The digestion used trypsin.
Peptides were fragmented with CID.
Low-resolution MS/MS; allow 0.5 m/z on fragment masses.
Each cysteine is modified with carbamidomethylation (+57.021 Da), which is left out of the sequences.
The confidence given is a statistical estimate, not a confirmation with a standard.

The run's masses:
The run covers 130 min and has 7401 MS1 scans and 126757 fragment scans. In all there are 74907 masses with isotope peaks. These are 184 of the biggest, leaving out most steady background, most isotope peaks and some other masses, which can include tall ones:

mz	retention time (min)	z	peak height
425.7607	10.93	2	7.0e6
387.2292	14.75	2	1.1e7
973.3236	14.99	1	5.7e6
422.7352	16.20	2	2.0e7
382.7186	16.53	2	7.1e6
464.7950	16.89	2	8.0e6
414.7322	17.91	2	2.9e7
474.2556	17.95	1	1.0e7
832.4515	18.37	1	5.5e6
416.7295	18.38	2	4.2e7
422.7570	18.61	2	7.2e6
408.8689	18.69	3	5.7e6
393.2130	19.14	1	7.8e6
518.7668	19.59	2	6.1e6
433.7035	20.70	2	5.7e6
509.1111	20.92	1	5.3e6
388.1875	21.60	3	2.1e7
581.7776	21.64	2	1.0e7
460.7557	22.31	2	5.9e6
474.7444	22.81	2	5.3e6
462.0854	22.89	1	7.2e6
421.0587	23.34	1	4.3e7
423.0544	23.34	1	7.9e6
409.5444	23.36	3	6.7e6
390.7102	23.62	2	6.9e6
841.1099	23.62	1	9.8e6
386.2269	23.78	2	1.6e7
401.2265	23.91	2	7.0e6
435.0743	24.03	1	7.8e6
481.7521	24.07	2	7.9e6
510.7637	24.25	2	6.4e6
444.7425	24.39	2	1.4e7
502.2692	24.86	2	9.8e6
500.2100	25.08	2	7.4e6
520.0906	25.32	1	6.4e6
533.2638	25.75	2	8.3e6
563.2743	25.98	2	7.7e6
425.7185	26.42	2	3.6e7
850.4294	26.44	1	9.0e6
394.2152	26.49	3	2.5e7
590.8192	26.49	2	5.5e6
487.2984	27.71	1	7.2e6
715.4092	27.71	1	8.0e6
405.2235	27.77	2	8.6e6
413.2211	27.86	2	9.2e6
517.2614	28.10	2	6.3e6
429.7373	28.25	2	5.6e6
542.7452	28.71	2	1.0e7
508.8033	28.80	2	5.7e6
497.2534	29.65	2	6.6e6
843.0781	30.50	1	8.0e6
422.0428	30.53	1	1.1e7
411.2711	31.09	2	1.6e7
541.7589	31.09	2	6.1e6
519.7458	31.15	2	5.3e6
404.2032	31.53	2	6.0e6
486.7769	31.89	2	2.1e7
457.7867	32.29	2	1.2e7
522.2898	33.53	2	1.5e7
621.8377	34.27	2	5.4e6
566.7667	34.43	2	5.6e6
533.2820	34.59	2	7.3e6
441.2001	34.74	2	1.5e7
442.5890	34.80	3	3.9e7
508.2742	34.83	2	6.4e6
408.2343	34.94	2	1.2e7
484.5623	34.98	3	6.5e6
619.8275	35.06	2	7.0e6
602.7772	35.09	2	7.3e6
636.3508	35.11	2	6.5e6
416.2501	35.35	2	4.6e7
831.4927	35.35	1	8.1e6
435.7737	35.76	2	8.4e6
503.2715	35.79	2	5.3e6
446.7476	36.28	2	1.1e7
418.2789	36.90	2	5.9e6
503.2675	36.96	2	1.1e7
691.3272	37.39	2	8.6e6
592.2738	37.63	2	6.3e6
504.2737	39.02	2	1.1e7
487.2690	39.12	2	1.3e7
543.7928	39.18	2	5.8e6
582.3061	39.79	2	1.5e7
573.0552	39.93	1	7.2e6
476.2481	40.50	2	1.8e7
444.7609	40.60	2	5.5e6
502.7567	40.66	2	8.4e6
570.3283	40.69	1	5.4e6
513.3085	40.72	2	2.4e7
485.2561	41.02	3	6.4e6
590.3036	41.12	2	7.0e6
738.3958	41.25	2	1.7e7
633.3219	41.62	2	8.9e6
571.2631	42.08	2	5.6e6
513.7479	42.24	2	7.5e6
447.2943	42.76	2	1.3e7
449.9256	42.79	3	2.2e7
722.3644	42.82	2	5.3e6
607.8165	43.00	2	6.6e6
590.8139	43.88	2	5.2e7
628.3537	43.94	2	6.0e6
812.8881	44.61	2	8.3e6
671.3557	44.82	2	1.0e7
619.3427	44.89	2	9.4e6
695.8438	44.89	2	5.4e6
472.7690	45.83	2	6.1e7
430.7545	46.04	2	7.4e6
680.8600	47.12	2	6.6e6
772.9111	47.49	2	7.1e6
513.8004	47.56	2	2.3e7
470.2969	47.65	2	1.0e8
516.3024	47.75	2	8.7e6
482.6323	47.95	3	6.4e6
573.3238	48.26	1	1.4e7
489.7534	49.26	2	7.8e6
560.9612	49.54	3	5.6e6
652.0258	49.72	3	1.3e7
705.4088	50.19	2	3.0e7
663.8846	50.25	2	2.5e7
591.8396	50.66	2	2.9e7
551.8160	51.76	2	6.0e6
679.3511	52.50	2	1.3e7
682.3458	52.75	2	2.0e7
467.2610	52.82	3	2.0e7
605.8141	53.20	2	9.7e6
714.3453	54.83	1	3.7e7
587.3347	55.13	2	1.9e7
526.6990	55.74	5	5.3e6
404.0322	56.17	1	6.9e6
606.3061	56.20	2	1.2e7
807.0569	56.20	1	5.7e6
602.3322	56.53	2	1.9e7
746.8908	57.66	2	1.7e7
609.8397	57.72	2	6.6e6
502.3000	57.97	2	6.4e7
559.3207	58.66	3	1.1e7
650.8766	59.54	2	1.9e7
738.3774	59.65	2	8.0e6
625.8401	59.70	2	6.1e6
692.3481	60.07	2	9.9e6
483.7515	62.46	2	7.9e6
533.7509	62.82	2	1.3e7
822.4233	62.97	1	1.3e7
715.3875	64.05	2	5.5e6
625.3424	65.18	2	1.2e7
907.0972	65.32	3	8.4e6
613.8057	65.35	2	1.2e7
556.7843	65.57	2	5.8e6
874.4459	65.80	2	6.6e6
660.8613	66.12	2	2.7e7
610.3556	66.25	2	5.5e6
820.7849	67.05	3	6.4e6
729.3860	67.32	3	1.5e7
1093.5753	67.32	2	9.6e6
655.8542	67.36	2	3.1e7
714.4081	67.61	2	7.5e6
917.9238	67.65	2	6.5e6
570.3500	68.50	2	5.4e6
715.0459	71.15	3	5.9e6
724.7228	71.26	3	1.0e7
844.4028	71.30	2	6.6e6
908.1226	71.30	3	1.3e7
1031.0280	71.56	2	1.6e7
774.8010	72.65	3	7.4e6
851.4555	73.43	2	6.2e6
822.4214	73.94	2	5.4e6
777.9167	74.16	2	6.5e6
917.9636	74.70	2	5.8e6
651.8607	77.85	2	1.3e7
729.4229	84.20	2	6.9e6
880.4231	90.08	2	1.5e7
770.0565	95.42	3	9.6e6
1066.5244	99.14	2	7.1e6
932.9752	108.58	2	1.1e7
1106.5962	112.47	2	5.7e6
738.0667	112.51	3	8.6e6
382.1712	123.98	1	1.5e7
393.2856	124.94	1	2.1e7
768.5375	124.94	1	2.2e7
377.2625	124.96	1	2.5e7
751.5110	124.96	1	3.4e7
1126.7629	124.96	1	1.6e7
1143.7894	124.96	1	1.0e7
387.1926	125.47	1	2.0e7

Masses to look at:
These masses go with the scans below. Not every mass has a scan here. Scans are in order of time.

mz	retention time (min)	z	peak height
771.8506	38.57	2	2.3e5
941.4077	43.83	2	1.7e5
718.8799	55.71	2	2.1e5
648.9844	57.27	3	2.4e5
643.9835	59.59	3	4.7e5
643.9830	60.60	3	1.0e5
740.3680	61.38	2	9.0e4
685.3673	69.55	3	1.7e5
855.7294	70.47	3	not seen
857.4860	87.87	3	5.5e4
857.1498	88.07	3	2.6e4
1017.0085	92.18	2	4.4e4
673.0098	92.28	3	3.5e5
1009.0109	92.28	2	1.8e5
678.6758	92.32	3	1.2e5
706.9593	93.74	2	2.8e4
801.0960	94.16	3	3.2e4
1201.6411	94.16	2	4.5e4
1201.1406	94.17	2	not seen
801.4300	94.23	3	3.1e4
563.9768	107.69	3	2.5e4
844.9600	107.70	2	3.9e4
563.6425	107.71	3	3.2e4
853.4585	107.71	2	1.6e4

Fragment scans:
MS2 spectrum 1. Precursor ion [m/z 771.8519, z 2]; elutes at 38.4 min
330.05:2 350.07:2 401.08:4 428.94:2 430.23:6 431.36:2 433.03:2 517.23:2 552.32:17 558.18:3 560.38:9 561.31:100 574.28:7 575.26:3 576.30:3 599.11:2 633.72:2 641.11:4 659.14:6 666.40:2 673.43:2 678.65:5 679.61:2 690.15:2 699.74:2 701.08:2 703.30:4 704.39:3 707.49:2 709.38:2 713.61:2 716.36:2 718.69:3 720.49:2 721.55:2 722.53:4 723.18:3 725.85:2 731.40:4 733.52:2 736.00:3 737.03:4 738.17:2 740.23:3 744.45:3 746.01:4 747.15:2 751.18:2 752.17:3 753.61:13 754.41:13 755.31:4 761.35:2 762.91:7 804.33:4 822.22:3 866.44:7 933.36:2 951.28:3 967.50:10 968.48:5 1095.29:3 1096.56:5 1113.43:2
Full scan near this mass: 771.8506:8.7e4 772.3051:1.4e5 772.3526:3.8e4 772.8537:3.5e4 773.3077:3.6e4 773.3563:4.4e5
Best candidate: EGPYETYEGSPVSK (99%)
Peak identities: 430.23 = y4+, 431.36 = y4+ isotope, 558.18 = b5-H2O+, 574.28 = y6+, 575.26 = y6+ isotope, 576.30 = b5+, 703.30 = y7+, 866.44 = y8+, 967.50 = y9+, 968.48 = y9+ isotope, 1096.56 = y10+, 1113.43 = b10+

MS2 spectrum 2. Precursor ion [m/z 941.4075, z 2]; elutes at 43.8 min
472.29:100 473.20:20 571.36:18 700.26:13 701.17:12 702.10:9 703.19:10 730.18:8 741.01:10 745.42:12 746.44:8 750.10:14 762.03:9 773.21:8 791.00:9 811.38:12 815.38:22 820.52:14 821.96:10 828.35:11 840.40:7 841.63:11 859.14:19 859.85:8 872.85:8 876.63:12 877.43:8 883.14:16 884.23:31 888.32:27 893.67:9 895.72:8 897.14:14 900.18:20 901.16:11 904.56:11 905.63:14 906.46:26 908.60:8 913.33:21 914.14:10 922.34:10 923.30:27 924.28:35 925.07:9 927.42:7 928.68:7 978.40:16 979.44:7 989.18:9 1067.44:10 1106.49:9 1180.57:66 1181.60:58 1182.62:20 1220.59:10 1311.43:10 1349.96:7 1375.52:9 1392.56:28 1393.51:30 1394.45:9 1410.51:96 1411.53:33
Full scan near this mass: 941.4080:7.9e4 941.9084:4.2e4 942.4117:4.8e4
Best candidate: SDEDSQNQYDEVPLSR (99%)
Peak identities: 472.29 = y4+, 473.20 = y4+ isotope, 571.36 = y5+, 700.26 = y6+, 815.38 = y7+, 840.40 = y14++, 978.40 = y8+, 979.44 = y8+ isotope, 1067.44 = b9+, 1106.49 = y9+, 1220.59 = y10+, 1311.43 = b11+, 1392.56 = b12-H2O+, 1393.51 = b12-NH3+, 1394.45 = b12-NH3+ isotope, 1410.51 = b12+, 1411.53 = b12+ isotope

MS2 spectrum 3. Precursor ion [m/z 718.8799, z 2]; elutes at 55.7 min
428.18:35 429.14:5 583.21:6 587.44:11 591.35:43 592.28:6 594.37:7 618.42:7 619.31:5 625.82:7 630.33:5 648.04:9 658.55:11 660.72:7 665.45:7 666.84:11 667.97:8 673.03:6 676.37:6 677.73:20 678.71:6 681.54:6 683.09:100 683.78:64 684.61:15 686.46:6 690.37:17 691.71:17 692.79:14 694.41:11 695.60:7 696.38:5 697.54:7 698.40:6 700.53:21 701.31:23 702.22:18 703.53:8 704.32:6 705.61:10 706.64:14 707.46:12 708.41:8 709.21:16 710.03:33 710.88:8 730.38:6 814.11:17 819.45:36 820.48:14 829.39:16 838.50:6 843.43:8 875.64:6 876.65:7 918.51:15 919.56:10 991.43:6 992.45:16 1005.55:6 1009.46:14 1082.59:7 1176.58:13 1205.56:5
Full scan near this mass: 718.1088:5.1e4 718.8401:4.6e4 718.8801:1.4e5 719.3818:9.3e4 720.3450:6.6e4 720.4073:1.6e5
Best candidate: FLGNSVEVYPVGR (99%)
Peak identities: 428.18 = y4+, 429.14 = y4+ isotope, 591.35 = y5+, 592.28 = y5+ isotope, 618.42 = b6+, 690.37 = y6+, 710.03 = precursor-H2O++, 730.38 = b7-NH3+, 819.45 = y7+, 820.48 = y7+ isotope, 829.39 = b8-NH3+, 918.51 = y8+, 919.56 = y8+ isotope, 991.43 = b9-H2O+, 992.45 = b9-NH3+, 1005.55 = y9+, 1009.46 = b9+, 1176.58 = y11+, 1205.56 = b11+

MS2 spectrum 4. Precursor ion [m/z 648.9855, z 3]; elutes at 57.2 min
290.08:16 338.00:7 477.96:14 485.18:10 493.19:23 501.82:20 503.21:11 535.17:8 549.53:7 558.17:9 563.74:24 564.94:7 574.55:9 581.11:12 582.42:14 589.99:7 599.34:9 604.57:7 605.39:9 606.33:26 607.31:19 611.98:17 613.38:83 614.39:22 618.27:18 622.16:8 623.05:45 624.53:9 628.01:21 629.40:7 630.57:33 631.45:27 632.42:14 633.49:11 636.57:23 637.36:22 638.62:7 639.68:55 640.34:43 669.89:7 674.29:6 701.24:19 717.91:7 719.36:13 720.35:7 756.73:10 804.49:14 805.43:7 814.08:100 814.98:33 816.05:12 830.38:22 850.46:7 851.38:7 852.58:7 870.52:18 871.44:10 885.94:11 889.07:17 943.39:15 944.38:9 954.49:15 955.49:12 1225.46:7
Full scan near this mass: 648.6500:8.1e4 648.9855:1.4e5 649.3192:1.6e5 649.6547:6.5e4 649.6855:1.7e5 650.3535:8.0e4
Best candidate: EHAIANGPIVLEM[Oxidation]DTYR (90%)
Peak identities: 501.82 = b10++, 549.53 = b11-H2O++, 606.33 = y16+++, 623.05 = b12++, 701.24 = y5+, 804.49 = y14++ or b15++, 830.38 = y6+, 885.94 = b16++, 943.39 = y7+, 944.38 = y7+ isotope

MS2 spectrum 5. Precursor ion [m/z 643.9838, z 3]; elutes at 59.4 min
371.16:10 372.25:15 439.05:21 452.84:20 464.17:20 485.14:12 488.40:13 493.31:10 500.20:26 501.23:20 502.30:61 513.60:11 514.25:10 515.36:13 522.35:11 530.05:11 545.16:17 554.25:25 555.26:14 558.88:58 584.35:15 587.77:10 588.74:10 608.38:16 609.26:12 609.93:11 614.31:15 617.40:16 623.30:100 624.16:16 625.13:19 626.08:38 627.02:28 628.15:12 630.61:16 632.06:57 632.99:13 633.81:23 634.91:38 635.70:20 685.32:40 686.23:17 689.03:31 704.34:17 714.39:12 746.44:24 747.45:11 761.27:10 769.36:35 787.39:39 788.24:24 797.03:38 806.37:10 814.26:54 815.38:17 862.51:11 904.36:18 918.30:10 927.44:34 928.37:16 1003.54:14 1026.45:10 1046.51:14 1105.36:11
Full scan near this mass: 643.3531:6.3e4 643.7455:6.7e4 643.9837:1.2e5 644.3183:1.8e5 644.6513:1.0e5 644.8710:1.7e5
Best candidate: EHAIAN[Deamidated]GPIVLEMDTYR (75%); or another sequence or form (25%)
Peak identities: 452.84 = b9++, 464.17 = y7++, 502.30 = b10++, 514.25 = y8++, 522.35 = b5+, 554.25 = y4+, 558.88 = b11++, 623.30 = b12++, 685.32 = y5+, 686.23 = y5+ isotope, 689.03 = b13++, 746.44 = b14++, 797.03 = y14++ or b15++, 814.26 = y6+, 815.38 = y6+ isotope, 904.36 = b9+, 927.44 = y7+, 928.37 = y7+ isotope, 1003.54 = b10+, 1026.45 = y8+

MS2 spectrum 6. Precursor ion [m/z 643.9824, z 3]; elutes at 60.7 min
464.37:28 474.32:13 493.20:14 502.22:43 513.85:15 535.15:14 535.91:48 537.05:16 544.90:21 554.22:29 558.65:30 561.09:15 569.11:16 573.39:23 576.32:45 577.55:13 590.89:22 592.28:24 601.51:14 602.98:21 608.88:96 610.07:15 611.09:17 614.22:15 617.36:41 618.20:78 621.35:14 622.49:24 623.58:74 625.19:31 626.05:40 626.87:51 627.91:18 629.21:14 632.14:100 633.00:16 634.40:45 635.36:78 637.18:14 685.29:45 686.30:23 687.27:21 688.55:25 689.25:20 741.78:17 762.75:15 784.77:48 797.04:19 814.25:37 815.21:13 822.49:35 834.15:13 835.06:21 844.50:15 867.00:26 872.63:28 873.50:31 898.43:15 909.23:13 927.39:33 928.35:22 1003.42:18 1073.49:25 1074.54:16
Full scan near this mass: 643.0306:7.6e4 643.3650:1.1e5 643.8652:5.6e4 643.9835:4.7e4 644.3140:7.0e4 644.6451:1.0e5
Best candidate: EHAIAN[Deamidated]GPIVLEMDTYR (65%); or another sequence or form (35%)
Peak identities: 502.22 = b10++, 513.85 = y8++, 554.22 = y4+, 558.65 = b11++, 623.58 = b12++, 637.18 = b6+, 685.29 = y5+, 686.30 = y5+ isotope, 797.04 = y14++ or b15++, 814.25 = y6+, 815.21 = y6+ isotope, 927.39 = y7+, 928.35 = y7+ isotope, 1003.42 = b10+

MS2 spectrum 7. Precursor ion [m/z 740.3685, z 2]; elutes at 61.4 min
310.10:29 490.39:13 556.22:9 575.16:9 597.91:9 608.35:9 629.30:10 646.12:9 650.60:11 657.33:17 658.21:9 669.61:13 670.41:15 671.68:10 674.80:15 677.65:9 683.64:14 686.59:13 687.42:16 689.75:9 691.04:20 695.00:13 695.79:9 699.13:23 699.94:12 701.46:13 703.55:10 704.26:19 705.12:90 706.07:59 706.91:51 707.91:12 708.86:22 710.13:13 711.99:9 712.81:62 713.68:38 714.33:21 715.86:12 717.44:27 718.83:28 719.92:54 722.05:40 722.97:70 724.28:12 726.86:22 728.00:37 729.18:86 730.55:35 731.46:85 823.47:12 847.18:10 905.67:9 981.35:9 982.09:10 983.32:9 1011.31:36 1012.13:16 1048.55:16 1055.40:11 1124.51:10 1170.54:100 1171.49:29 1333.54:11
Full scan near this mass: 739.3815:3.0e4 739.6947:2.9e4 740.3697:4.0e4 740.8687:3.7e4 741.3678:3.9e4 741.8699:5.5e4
Best candidate: [Gln->pyro-Glu]-QFIERPGIMDYK (99%)
Peak identities: 310.10 = y2+, 490.39 = y8++, 556.22 = y4+, 629.30 = a5+, 657.33 = b5+, 658.21 = b5+ isotope, 731.46 = precursor-H2O++, 823.47 = y7+, 1055.40 = b9+, 1170.54 = b10+, 1171.49 = b10+ isotope, 1333.54 = b11+

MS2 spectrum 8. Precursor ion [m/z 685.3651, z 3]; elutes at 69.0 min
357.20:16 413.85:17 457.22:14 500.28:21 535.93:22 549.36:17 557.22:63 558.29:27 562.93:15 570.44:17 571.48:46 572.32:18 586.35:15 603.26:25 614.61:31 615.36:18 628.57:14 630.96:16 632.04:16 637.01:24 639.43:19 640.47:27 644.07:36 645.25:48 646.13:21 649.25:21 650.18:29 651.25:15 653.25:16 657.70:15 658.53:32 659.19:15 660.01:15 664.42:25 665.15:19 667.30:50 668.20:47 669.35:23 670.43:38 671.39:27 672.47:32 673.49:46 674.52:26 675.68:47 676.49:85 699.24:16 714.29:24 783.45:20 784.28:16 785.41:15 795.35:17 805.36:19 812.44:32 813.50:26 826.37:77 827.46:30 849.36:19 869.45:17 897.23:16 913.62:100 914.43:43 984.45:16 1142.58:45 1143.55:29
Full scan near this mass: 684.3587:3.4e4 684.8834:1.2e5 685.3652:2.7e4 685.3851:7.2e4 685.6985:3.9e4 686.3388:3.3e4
Best candidate: DLKPENFLLASPADDAPLK (90%)
Peak identities: 357.20 = b3+ or y3+, 457.22 = y9++, 535.93 = b9++, 549.36 = y11++, 571.48 = b10++, 640.47 = y6-H2O+, 658.53 = y6+, 699.24 = b13++, 826.37 = y8+, 827.46 = y8+ isotope, 913.62 = y9+ or y17++, 984.45 = y10+

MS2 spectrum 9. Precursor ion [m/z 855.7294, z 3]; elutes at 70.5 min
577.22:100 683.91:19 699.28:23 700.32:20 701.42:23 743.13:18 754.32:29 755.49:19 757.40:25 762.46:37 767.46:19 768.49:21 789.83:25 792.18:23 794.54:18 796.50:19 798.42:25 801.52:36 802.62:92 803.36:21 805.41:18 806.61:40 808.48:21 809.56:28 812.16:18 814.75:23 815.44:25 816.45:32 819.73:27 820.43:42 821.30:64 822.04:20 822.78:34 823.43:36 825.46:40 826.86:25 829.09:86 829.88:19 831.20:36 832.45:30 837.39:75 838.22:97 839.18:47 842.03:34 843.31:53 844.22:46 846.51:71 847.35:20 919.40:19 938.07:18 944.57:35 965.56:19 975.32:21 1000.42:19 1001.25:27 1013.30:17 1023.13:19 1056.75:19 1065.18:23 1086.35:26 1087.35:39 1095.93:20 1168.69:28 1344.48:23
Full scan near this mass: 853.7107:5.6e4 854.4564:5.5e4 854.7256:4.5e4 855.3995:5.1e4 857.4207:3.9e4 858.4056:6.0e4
Best candidate: no reliable match

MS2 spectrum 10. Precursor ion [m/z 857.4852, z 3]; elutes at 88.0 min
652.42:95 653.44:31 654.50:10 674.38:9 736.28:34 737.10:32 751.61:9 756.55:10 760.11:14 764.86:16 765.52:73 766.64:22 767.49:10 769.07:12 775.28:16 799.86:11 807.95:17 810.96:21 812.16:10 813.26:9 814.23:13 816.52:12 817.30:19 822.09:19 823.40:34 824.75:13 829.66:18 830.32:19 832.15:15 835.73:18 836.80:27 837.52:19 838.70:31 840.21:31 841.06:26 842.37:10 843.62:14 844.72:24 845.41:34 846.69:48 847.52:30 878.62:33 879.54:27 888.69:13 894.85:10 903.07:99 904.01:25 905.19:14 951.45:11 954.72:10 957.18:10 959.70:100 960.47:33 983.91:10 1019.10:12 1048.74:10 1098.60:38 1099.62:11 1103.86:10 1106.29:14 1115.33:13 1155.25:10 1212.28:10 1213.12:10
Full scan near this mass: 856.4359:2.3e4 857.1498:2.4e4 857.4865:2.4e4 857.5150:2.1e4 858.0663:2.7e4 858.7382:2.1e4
Best candidate: VAGVAFQNLSGAENIGYIIPVPVIK isolated at M+1 (90%)
Peak identities: 652.42 = y6+, 653.44 = y6+ isotope, 736.28 = b15++, 764.86 = b16++, 765.52 = y7+, 766.64 = y7+ isotope, 835.73 = y16++, 846.69 = b17++, 878.62 = y8+, 903.07 = b18++, 959.70 = b19++, 1098.60 = y10+, 1099.62 = y10+ isotope, 1106.29 = b22++, 1212.28 = b24++

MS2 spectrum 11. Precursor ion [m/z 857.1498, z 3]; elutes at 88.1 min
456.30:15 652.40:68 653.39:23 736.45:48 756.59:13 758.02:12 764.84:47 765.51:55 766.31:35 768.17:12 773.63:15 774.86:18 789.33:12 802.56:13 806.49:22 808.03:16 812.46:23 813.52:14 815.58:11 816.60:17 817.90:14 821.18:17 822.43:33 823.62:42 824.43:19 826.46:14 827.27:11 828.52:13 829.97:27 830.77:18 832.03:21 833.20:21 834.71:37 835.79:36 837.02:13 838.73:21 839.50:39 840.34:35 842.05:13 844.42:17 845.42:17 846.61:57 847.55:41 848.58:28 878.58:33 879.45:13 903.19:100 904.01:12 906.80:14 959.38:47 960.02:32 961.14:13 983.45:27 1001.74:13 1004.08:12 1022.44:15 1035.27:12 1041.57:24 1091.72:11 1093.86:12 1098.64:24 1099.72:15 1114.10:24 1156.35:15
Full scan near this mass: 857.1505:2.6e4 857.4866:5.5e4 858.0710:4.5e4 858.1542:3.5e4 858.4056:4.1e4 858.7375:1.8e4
Best candidate: VAGVAFQNLSGAENIGYIIPVPVIK (90%)
Peak identities: 456.30 = y4+, 652.40 = y6+, 653.39 = y6+ isotope, 736.45 = b15++, 764.84 = b16++, 765.51 = y7+, 846.61 = b17++, 878.58 = y8+, 879.45 = y8+ isotope, 903.19 = b18++, 959.38 = b19++, 1041.57 = y9+, 1098.64 = y10+, 1099.72 = y10+ isotope

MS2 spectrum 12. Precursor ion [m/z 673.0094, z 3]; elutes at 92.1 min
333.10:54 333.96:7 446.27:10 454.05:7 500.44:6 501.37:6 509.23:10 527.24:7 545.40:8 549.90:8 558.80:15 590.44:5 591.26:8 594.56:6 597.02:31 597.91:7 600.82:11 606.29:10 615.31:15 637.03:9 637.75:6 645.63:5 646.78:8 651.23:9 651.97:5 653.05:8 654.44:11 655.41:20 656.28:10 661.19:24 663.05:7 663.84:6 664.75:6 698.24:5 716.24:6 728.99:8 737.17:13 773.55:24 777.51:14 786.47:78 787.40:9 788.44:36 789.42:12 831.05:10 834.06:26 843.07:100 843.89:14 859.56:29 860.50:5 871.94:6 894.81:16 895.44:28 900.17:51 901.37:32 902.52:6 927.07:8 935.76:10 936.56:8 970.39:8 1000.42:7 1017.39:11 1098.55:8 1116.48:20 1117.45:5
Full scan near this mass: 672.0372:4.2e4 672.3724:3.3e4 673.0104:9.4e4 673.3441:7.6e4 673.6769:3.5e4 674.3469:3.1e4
Best candidate: EVAGDMITEAVLDQVLGEK (99%)
Peak identities: 333.10 = y3+, 446.27 = y4+, 454.05 = b5-H2O+, 509.23 = b10++, 545.40 = y5+, 549.90 = b11-H2O++, 558.80 = b11++, 600.82 = y11++, 606.29 = b12-H2O++, 615.31 = b12++, 651.23 = y12++, 655.41 = y6-H2O+, 698.24 = b7-H2O+, 716.24 = b7+, 773.55 = y14++, 777.51 = b15-H2O++, 786.47 = b15++, 788.44 = y7+, 789.42 = y7+ isotope, 831.05 = y15++, 834.06 = b16-H2O++, 843.07 = b16++, 859.56 = y16++, 895.44 = y17++, 927.07 = b18-H2O++, 1000.42 = y9+, 1017.39 = b10+, 1116.48 = b11+, 1117.45 = b11+ isotope

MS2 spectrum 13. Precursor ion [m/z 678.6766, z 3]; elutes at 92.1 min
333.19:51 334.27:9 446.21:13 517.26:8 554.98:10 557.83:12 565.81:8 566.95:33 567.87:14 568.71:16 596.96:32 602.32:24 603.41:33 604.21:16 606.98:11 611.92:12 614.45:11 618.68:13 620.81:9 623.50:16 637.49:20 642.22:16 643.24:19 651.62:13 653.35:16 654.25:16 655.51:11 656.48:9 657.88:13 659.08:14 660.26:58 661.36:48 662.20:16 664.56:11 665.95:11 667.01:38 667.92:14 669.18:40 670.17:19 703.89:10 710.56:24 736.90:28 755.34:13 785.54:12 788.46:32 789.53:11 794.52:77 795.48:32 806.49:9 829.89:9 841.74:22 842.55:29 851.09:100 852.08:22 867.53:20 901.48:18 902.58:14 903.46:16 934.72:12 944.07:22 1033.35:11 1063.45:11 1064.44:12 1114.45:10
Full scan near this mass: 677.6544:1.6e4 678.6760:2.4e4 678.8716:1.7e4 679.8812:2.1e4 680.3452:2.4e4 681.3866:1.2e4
Best candidate: EVAGDM[Oxidation]ITEAVLDQVLGEK isolated at M+1 (90%)
Peak identities: 333.19 = y3+, 446.21 = y4+, 517.26 = b10++, 566.95 = b11++, 623.50 = b12++, 651.62 = y12++, 785.54 = b15-H2O++, 788.46 = y7+, 789.53 = y7+ isotope, 794.52 = b15++, 851.09 = b16++, 867.53 = y16++, 901.48 = y8+, 1033.35 = b10+

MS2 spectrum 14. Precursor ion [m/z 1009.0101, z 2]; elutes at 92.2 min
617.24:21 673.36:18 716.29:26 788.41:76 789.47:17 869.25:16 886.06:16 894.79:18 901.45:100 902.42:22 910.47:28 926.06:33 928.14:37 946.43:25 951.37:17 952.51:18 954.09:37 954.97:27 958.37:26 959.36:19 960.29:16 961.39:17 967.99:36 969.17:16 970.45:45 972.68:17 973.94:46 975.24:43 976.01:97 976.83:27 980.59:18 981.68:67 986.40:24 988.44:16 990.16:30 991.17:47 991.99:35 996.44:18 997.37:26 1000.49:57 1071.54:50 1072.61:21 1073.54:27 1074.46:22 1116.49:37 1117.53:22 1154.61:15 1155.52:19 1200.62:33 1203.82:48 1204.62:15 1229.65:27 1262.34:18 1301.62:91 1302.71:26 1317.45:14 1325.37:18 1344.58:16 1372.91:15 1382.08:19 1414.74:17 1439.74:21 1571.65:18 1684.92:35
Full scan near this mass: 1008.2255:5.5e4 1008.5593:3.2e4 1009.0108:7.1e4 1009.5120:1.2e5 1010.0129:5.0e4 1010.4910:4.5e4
The same neutral mass as scan 12, at another charge and at about the same time. Recurring here: that scan's b7+, b11+, y7+ and y9+.
Best candidate: EVAGDMITEAVLDQVLGEK (98%)
Peak identities: 673.36 = y6+, 716.29 = b7+, 788.41 = y7+, 789.47 = y7+ isotope, 901.45 = y8+, 902.42 = y8+ isotope, 946.43 = b9+, 1000.49 = y9+, 1071.54 = y10+, 1072.61 = y10+ isotope, 1116.49 = b11+, 1117.53 = b11+ isotope, 1200.62 = y11+, 1229.65 = b12+, 1301.62 = y12+, 1302.71 = y12+ isotope, 1344.58 = b13+, 1414.74 = y13+, 1571.65 = b15+, 1684.92 = b16+

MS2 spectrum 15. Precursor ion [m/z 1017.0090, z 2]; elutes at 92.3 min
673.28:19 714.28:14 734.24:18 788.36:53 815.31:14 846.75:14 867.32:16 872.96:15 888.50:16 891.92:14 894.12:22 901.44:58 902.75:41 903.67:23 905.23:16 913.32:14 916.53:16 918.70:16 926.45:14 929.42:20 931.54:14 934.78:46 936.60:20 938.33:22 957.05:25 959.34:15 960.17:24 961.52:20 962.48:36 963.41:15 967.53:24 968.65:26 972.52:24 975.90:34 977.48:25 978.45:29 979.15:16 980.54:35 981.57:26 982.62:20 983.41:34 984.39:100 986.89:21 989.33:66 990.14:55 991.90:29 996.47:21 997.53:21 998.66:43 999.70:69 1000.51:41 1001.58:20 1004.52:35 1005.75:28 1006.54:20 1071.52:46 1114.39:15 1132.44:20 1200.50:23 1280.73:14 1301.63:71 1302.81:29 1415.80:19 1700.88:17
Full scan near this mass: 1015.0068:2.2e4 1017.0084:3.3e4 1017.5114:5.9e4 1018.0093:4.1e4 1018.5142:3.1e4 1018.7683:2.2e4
Relative to scan 12, this peptide measures about 16.00 Da heavier. Shared peaks include scan 12's y7+ and y9+. Shifted by that mass: scan 12's b11+ to 1132.44.
Best candidate: EVAGDM[Oxidation]ITEAVLDQVLGEK (99%)
Peak identities: 673.28 = y6+, 714.28 = b7-H2O+, 788.36 = y7+, 815.31 = b8-H2O+, 901.44 = y8+, 962.48 = b9+, 963.41 = b9+ isotope, 1000.51 = y9+, 1001.58 = y9+ isotope, 1071.52 = y10+, 1114.39 = b11-H2O+, 1132.44 = b11+, 1200.50 = y11+, 1301.63 = y12+, 1302.81 = y12+ isotope, 1700.88 = b16+

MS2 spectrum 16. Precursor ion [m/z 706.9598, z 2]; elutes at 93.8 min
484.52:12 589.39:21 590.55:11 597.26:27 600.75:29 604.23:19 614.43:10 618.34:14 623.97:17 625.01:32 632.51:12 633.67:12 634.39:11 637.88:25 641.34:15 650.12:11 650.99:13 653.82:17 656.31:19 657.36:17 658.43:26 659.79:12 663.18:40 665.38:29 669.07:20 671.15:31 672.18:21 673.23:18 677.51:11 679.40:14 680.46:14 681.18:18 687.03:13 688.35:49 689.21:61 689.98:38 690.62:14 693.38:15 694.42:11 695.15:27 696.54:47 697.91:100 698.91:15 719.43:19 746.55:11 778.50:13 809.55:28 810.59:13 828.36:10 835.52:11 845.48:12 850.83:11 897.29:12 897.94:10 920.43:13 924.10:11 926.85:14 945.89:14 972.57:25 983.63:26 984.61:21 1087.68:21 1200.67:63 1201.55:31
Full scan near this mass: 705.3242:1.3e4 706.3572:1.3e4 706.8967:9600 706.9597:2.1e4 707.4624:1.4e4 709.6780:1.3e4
Best candidate: LVLDYIPLILLK (99%)
Peak identities: 604.23 = b5+, 679.40 = y6-NH3+, 696.54 = y6+, 697.91 = precursor-H2O++, 809.55 = y7+, 810.59 = y7+ isotope, 972.57 = y8+, 1087.68 = y9+, 1200.67 = y10+, 1201.55 = y10+ isotope

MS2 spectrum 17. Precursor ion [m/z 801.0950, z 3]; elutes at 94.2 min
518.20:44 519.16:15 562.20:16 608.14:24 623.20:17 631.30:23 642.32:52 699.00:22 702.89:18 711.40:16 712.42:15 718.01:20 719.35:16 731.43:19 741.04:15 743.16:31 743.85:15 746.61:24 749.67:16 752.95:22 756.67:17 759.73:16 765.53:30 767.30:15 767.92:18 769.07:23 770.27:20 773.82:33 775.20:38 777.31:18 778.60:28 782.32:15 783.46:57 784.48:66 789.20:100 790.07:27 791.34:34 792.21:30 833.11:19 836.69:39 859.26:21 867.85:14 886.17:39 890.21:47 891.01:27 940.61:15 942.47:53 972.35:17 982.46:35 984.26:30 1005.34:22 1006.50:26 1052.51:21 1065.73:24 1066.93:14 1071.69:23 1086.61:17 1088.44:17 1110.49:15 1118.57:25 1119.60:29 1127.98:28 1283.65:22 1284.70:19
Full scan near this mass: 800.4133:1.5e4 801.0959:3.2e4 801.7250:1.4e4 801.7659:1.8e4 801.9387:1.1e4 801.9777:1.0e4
Best candidate: ATVYSTPIGDLPVDLEVIEELK (99%)
Peak identities: 518.20 = y4+, 519.16 = y4+ isotope, 623.20 = b6+, 631.30 = y5+, 642.32 = y11++, 699.00 = y12++, 756.67 = y13++, 836.69 = b16++, 859.26 = y7+, 886.17 = b17++, 890.21 = y16++ or b9+, 940.61 = y17++, 942.47 = b18++, 972.35 = y8+, 984.26 = y18++, 1005.34 = b10+, 1065.73 = y19++, 1071.69 = b20++, 1118.57 = b11+, 1127.98 = b21++, 1283.65 = y11+, 1284.70 = y11+ isotope

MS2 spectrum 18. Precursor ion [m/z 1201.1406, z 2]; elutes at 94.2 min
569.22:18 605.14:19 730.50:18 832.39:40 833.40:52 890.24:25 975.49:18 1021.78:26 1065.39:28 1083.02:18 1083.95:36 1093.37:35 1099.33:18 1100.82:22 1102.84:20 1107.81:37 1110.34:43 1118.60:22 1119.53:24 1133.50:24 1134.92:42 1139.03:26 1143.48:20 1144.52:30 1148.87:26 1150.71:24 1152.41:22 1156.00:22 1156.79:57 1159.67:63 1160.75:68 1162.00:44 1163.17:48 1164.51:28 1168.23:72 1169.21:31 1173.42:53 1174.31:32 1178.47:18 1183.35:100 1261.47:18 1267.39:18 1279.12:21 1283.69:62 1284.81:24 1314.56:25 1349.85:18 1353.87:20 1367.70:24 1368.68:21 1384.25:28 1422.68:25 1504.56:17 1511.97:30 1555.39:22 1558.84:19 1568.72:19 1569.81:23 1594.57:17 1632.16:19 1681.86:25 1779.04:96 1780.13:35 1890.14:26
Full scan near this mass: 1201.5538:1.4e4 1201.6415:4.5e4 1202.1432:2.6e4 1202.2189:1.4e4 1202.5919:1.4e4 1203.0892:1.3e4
Best candidate: ATVYSTPIGDLPVDLEVIEELK (90%)
Peak identities: 605.14 = b6-H2O+, 730.50 = y6+, 833.40 = b8+, 890.24 = y16++ or b9+, 1118.60 = b11+, 1283.69 = y11+, 1284.81 = y11+ isotope, 1314.56 = b13+, 1511.97 = y13+, 1568.72 = y14+, 1569.81 = y14+ isotope, 1681.86 = y15+, 1779.04 = y16+, 1780.13 = y16+ isotope

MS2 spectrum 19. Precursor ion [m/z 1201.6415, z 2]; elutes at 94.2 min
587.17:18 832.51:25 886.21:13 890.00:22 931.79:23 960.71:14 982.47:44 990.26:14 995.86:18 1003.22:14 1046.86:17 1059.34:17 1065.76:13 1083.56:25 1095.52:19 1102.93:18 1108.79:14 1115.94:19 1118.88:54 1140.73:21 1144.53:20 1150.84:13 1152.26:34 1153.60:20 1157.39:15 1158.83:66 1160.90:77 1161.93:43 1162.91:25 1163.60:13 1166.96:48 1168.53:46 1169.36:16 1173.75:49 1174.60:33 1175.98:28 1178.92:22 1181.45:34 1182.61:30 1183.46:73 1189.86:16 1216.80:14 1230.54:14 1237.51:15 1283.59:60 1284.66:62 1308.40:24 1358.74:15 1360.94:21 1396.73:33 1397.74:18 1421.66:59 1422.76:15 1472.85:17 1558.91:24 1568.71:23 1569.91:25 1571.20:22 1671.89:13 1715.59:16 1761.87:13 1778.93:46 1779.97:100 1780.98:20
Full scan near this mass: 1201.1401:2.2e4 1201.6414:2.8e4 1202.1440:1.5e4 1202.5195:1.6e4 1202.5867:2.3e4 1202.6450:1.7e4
Best candidate: ATVYSTPIGDLPVDLEVIEELK isolated at M+1 (75%); or another sequence or form (25%)
Peak identities: 890.00 = y16++, 1065.76 = y19++, 1283.59 = y11+, 1396.73 = y12+, 1397.74 = y12+ isotope, 1568.71 = y14+, 1569.91 = y14+ isotope, 1671.89 = b16+, 1761.87 = y16-NH3+, 1778.93 = y16+

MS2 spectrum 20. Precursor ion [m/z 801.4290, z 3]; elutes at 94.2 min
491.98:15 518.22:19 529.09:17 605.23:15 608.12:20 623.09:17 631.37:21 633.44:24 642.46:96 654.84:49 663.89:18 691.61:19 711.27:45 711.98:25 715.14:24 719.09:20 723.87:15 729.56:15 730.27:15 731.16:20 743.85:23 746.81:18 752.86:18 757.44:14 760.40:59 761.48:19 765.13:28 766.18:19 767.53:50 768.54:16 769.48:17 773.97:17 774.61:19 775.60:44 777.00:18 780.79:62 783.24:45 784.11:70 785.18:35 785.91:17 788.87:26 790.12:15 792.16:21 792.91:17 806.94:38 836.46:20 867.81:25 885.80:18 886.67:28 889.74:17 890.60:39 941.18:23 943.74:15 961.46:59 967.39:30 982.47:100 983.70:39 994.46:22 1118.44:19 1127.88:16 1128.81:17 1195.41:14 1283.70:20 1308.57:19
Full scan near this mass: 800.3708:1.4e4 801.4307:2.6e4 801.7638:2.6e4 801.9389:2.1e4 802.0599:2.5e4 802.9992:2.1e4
Best candidate: ATVYSTPIGDLPVDLEVIEELK isolated at M+1 (90%)
Peak identities: 518.22 = y4+, 605.23 = b6-H2O+, 631.37 = y5+, 642.46 = y11++, 730.27 = y6+, 836.46 = b16++, 1118.44 = b11+, 1283.70 = y11+

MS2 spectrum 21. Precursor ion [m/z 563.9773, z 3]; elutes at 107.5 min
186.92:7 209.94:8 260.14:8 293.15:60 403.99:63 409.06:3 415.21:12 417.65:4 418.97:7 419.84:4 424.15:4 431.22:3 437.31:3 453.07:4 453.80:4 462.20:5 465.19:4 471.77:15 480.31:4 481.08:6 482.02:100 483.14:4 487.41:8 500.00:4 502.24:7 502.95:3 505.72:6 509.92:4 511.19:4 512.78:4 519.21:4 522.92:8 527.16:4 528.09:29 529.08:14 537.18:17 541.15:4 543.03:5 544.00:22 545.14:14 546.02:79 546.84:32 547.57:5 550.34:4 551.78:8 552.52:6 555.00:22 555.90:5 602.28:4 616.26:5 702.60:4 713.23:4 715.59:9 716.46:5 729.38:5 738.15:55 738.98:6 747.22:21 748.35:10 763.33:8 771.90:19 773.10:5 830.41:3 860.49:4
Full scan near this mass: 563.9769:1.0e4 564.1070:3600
Best candidate: DVATVTELLMNELLK isolated at M+1 (90%)
Peak identities: 260.14 = y2+, 415.21 = b8++, 471.77 = b9++, 487.41 = y8++, 502.24 = y4+, 537.18 = b10++, 551.78 = y9++, 616.26 = y5+, 715.59 = b13++, 738.15 = y13++, 747.22 = y6+, 748.35 = y6+ isotope, 771.90 = b14++, 860.49 = y7+

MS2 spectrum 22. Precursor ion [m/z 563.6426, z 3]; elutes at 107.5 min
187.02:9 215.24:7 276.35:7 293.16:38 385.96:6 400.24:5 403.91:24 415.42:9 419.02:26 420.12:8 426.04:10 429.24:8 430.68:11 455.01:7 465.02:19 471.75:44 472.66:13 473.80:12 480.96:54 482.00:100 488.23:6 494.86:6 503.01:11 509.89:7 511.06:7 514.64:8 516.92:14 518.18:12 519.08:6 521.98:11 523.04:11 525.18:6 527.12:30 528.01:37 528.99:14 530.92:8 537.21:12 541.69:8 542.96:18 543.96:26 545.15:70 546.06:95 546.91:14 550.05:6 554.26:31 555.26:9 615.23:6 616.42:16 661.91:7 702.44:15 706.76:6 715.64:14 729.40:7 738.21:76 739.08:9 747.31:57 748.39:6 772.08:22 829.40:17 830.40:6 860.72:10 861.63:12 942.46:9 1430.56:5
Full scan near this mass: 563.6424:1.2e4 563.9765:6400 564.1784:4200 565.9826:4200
Best candidate: DVATVTELLMNELLK (90%)
Peak identities: 187.02 = a2+ or y3++, 215.24 = b2+, 415.42 = b8++, 430.68 = y7++, 471.75 = b9++, 537.21 = b10++, 542.96 = y9-H2O++, 616.42 = y5+, 702.44 = y12++, 715.64 = b13++, 738.21 = y13++, 747.31 = y6+, 748.39 = y6+ isotope, 772.08 = b14++, 829.40 = b8+, 830.40 = b8+ isotope, 942.46 = b9+

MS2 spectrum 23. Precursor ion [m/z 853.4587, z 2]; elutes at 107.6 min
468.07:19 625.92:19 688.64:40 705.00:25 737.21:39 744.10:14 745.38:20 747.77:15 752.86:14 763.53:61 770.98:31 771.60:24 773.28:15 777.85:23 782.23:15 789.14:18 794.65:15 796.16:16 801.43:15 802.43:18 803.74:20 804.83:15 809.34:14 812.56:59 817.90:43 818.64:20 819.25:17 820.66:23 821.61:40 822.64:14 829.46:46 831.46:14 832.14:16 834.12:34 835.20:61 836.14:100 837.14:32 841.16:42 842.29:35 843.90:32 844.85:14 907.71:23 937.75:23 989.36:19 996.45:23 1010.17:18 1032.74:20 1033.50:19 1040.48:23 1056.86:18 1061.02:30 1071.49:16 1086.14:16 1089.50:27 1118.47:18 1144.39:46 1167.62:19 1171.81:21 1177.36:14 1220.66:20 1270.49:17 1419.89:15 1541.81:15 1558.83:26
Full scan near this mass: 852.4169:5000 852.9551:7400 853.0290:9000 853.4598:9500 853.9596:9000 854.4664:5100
Best candidate: DVATVTELLM[Oxidation]NELLK isolated at M+1 (99%)
Peak identities: 745.38 = y6-H2O+, 763.53 = y6+, 829.46 = b8+, 843.90 = precursor-H2O++, 989.36 = y8+, 1071.49 = b10-H2O+, 1089.50 = b10+, 1118.47 = y9+, 1419.89 = y12+, 1541.81 = b14-NH3+, 1558.83 = b14+

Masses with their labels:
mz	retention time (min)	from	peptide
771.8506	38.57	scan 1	EGPYETYEGSPVSK
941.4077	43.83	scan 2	SDEDSQNQYDEVPLSR
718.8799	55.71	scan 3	FLGNSVEVYPVGR
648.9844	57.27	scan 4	EHAIANGPIVLEM[Oxidation]DTYR
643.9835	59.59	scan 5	EHAIAN[Deamidated]GPIVLEMDTYR (uncertain)
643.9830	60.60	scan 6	EHAIAN[Deamidated]GPIVLEMDTYR (uncertain)
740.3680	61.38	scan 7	[Gln->pyro-Glu]-QFIERPGIMDYK
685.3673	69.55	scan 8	DLKPENFLLASPADDAPLK
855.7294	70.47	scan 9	unassigned
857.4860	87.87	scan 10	VAGVAFQNLSGAENIGYIIPVPVIK isolated at M+1
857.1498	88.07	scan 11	VAGVAFQNLSGAENIGYIIPVPVIK
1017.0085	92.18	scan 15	EVAGDM[Oxidation]ITEAVLDQVLGEK
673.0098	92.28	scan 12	EVAGDMITEAVLDQVLGEK
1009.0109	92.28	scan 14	EVAGDMITEAVLDQVLGEK
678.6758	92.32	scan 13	EVAGDM[Oxidation]ITEAVLDQVLGEK isolated at M+1
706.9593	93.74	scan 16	LVLDYIPLILLK
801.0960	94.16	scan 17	ATVYSTPIGDLPVDLEVIEELK
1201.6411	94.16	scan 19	ATVYSTPIGDLPVDLEVIEELK isolated at M+1 (uncertain)
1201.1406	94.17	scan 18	ATVYSTPIGDLPVDLEVIEELK
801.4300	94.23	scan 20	ATVYSTPIGDLPVDLEVIEELK isolated at M+1
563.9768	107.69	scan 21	DVATVTELLMNELLK isolated at M+1
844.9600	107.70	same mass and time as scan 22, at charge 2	DVATVTELLMNELLK
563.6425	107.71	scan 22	DVATVTELLMNELLK
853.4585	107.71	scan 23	DVATVTELLM[Oxidation]NELLK isolated at M+1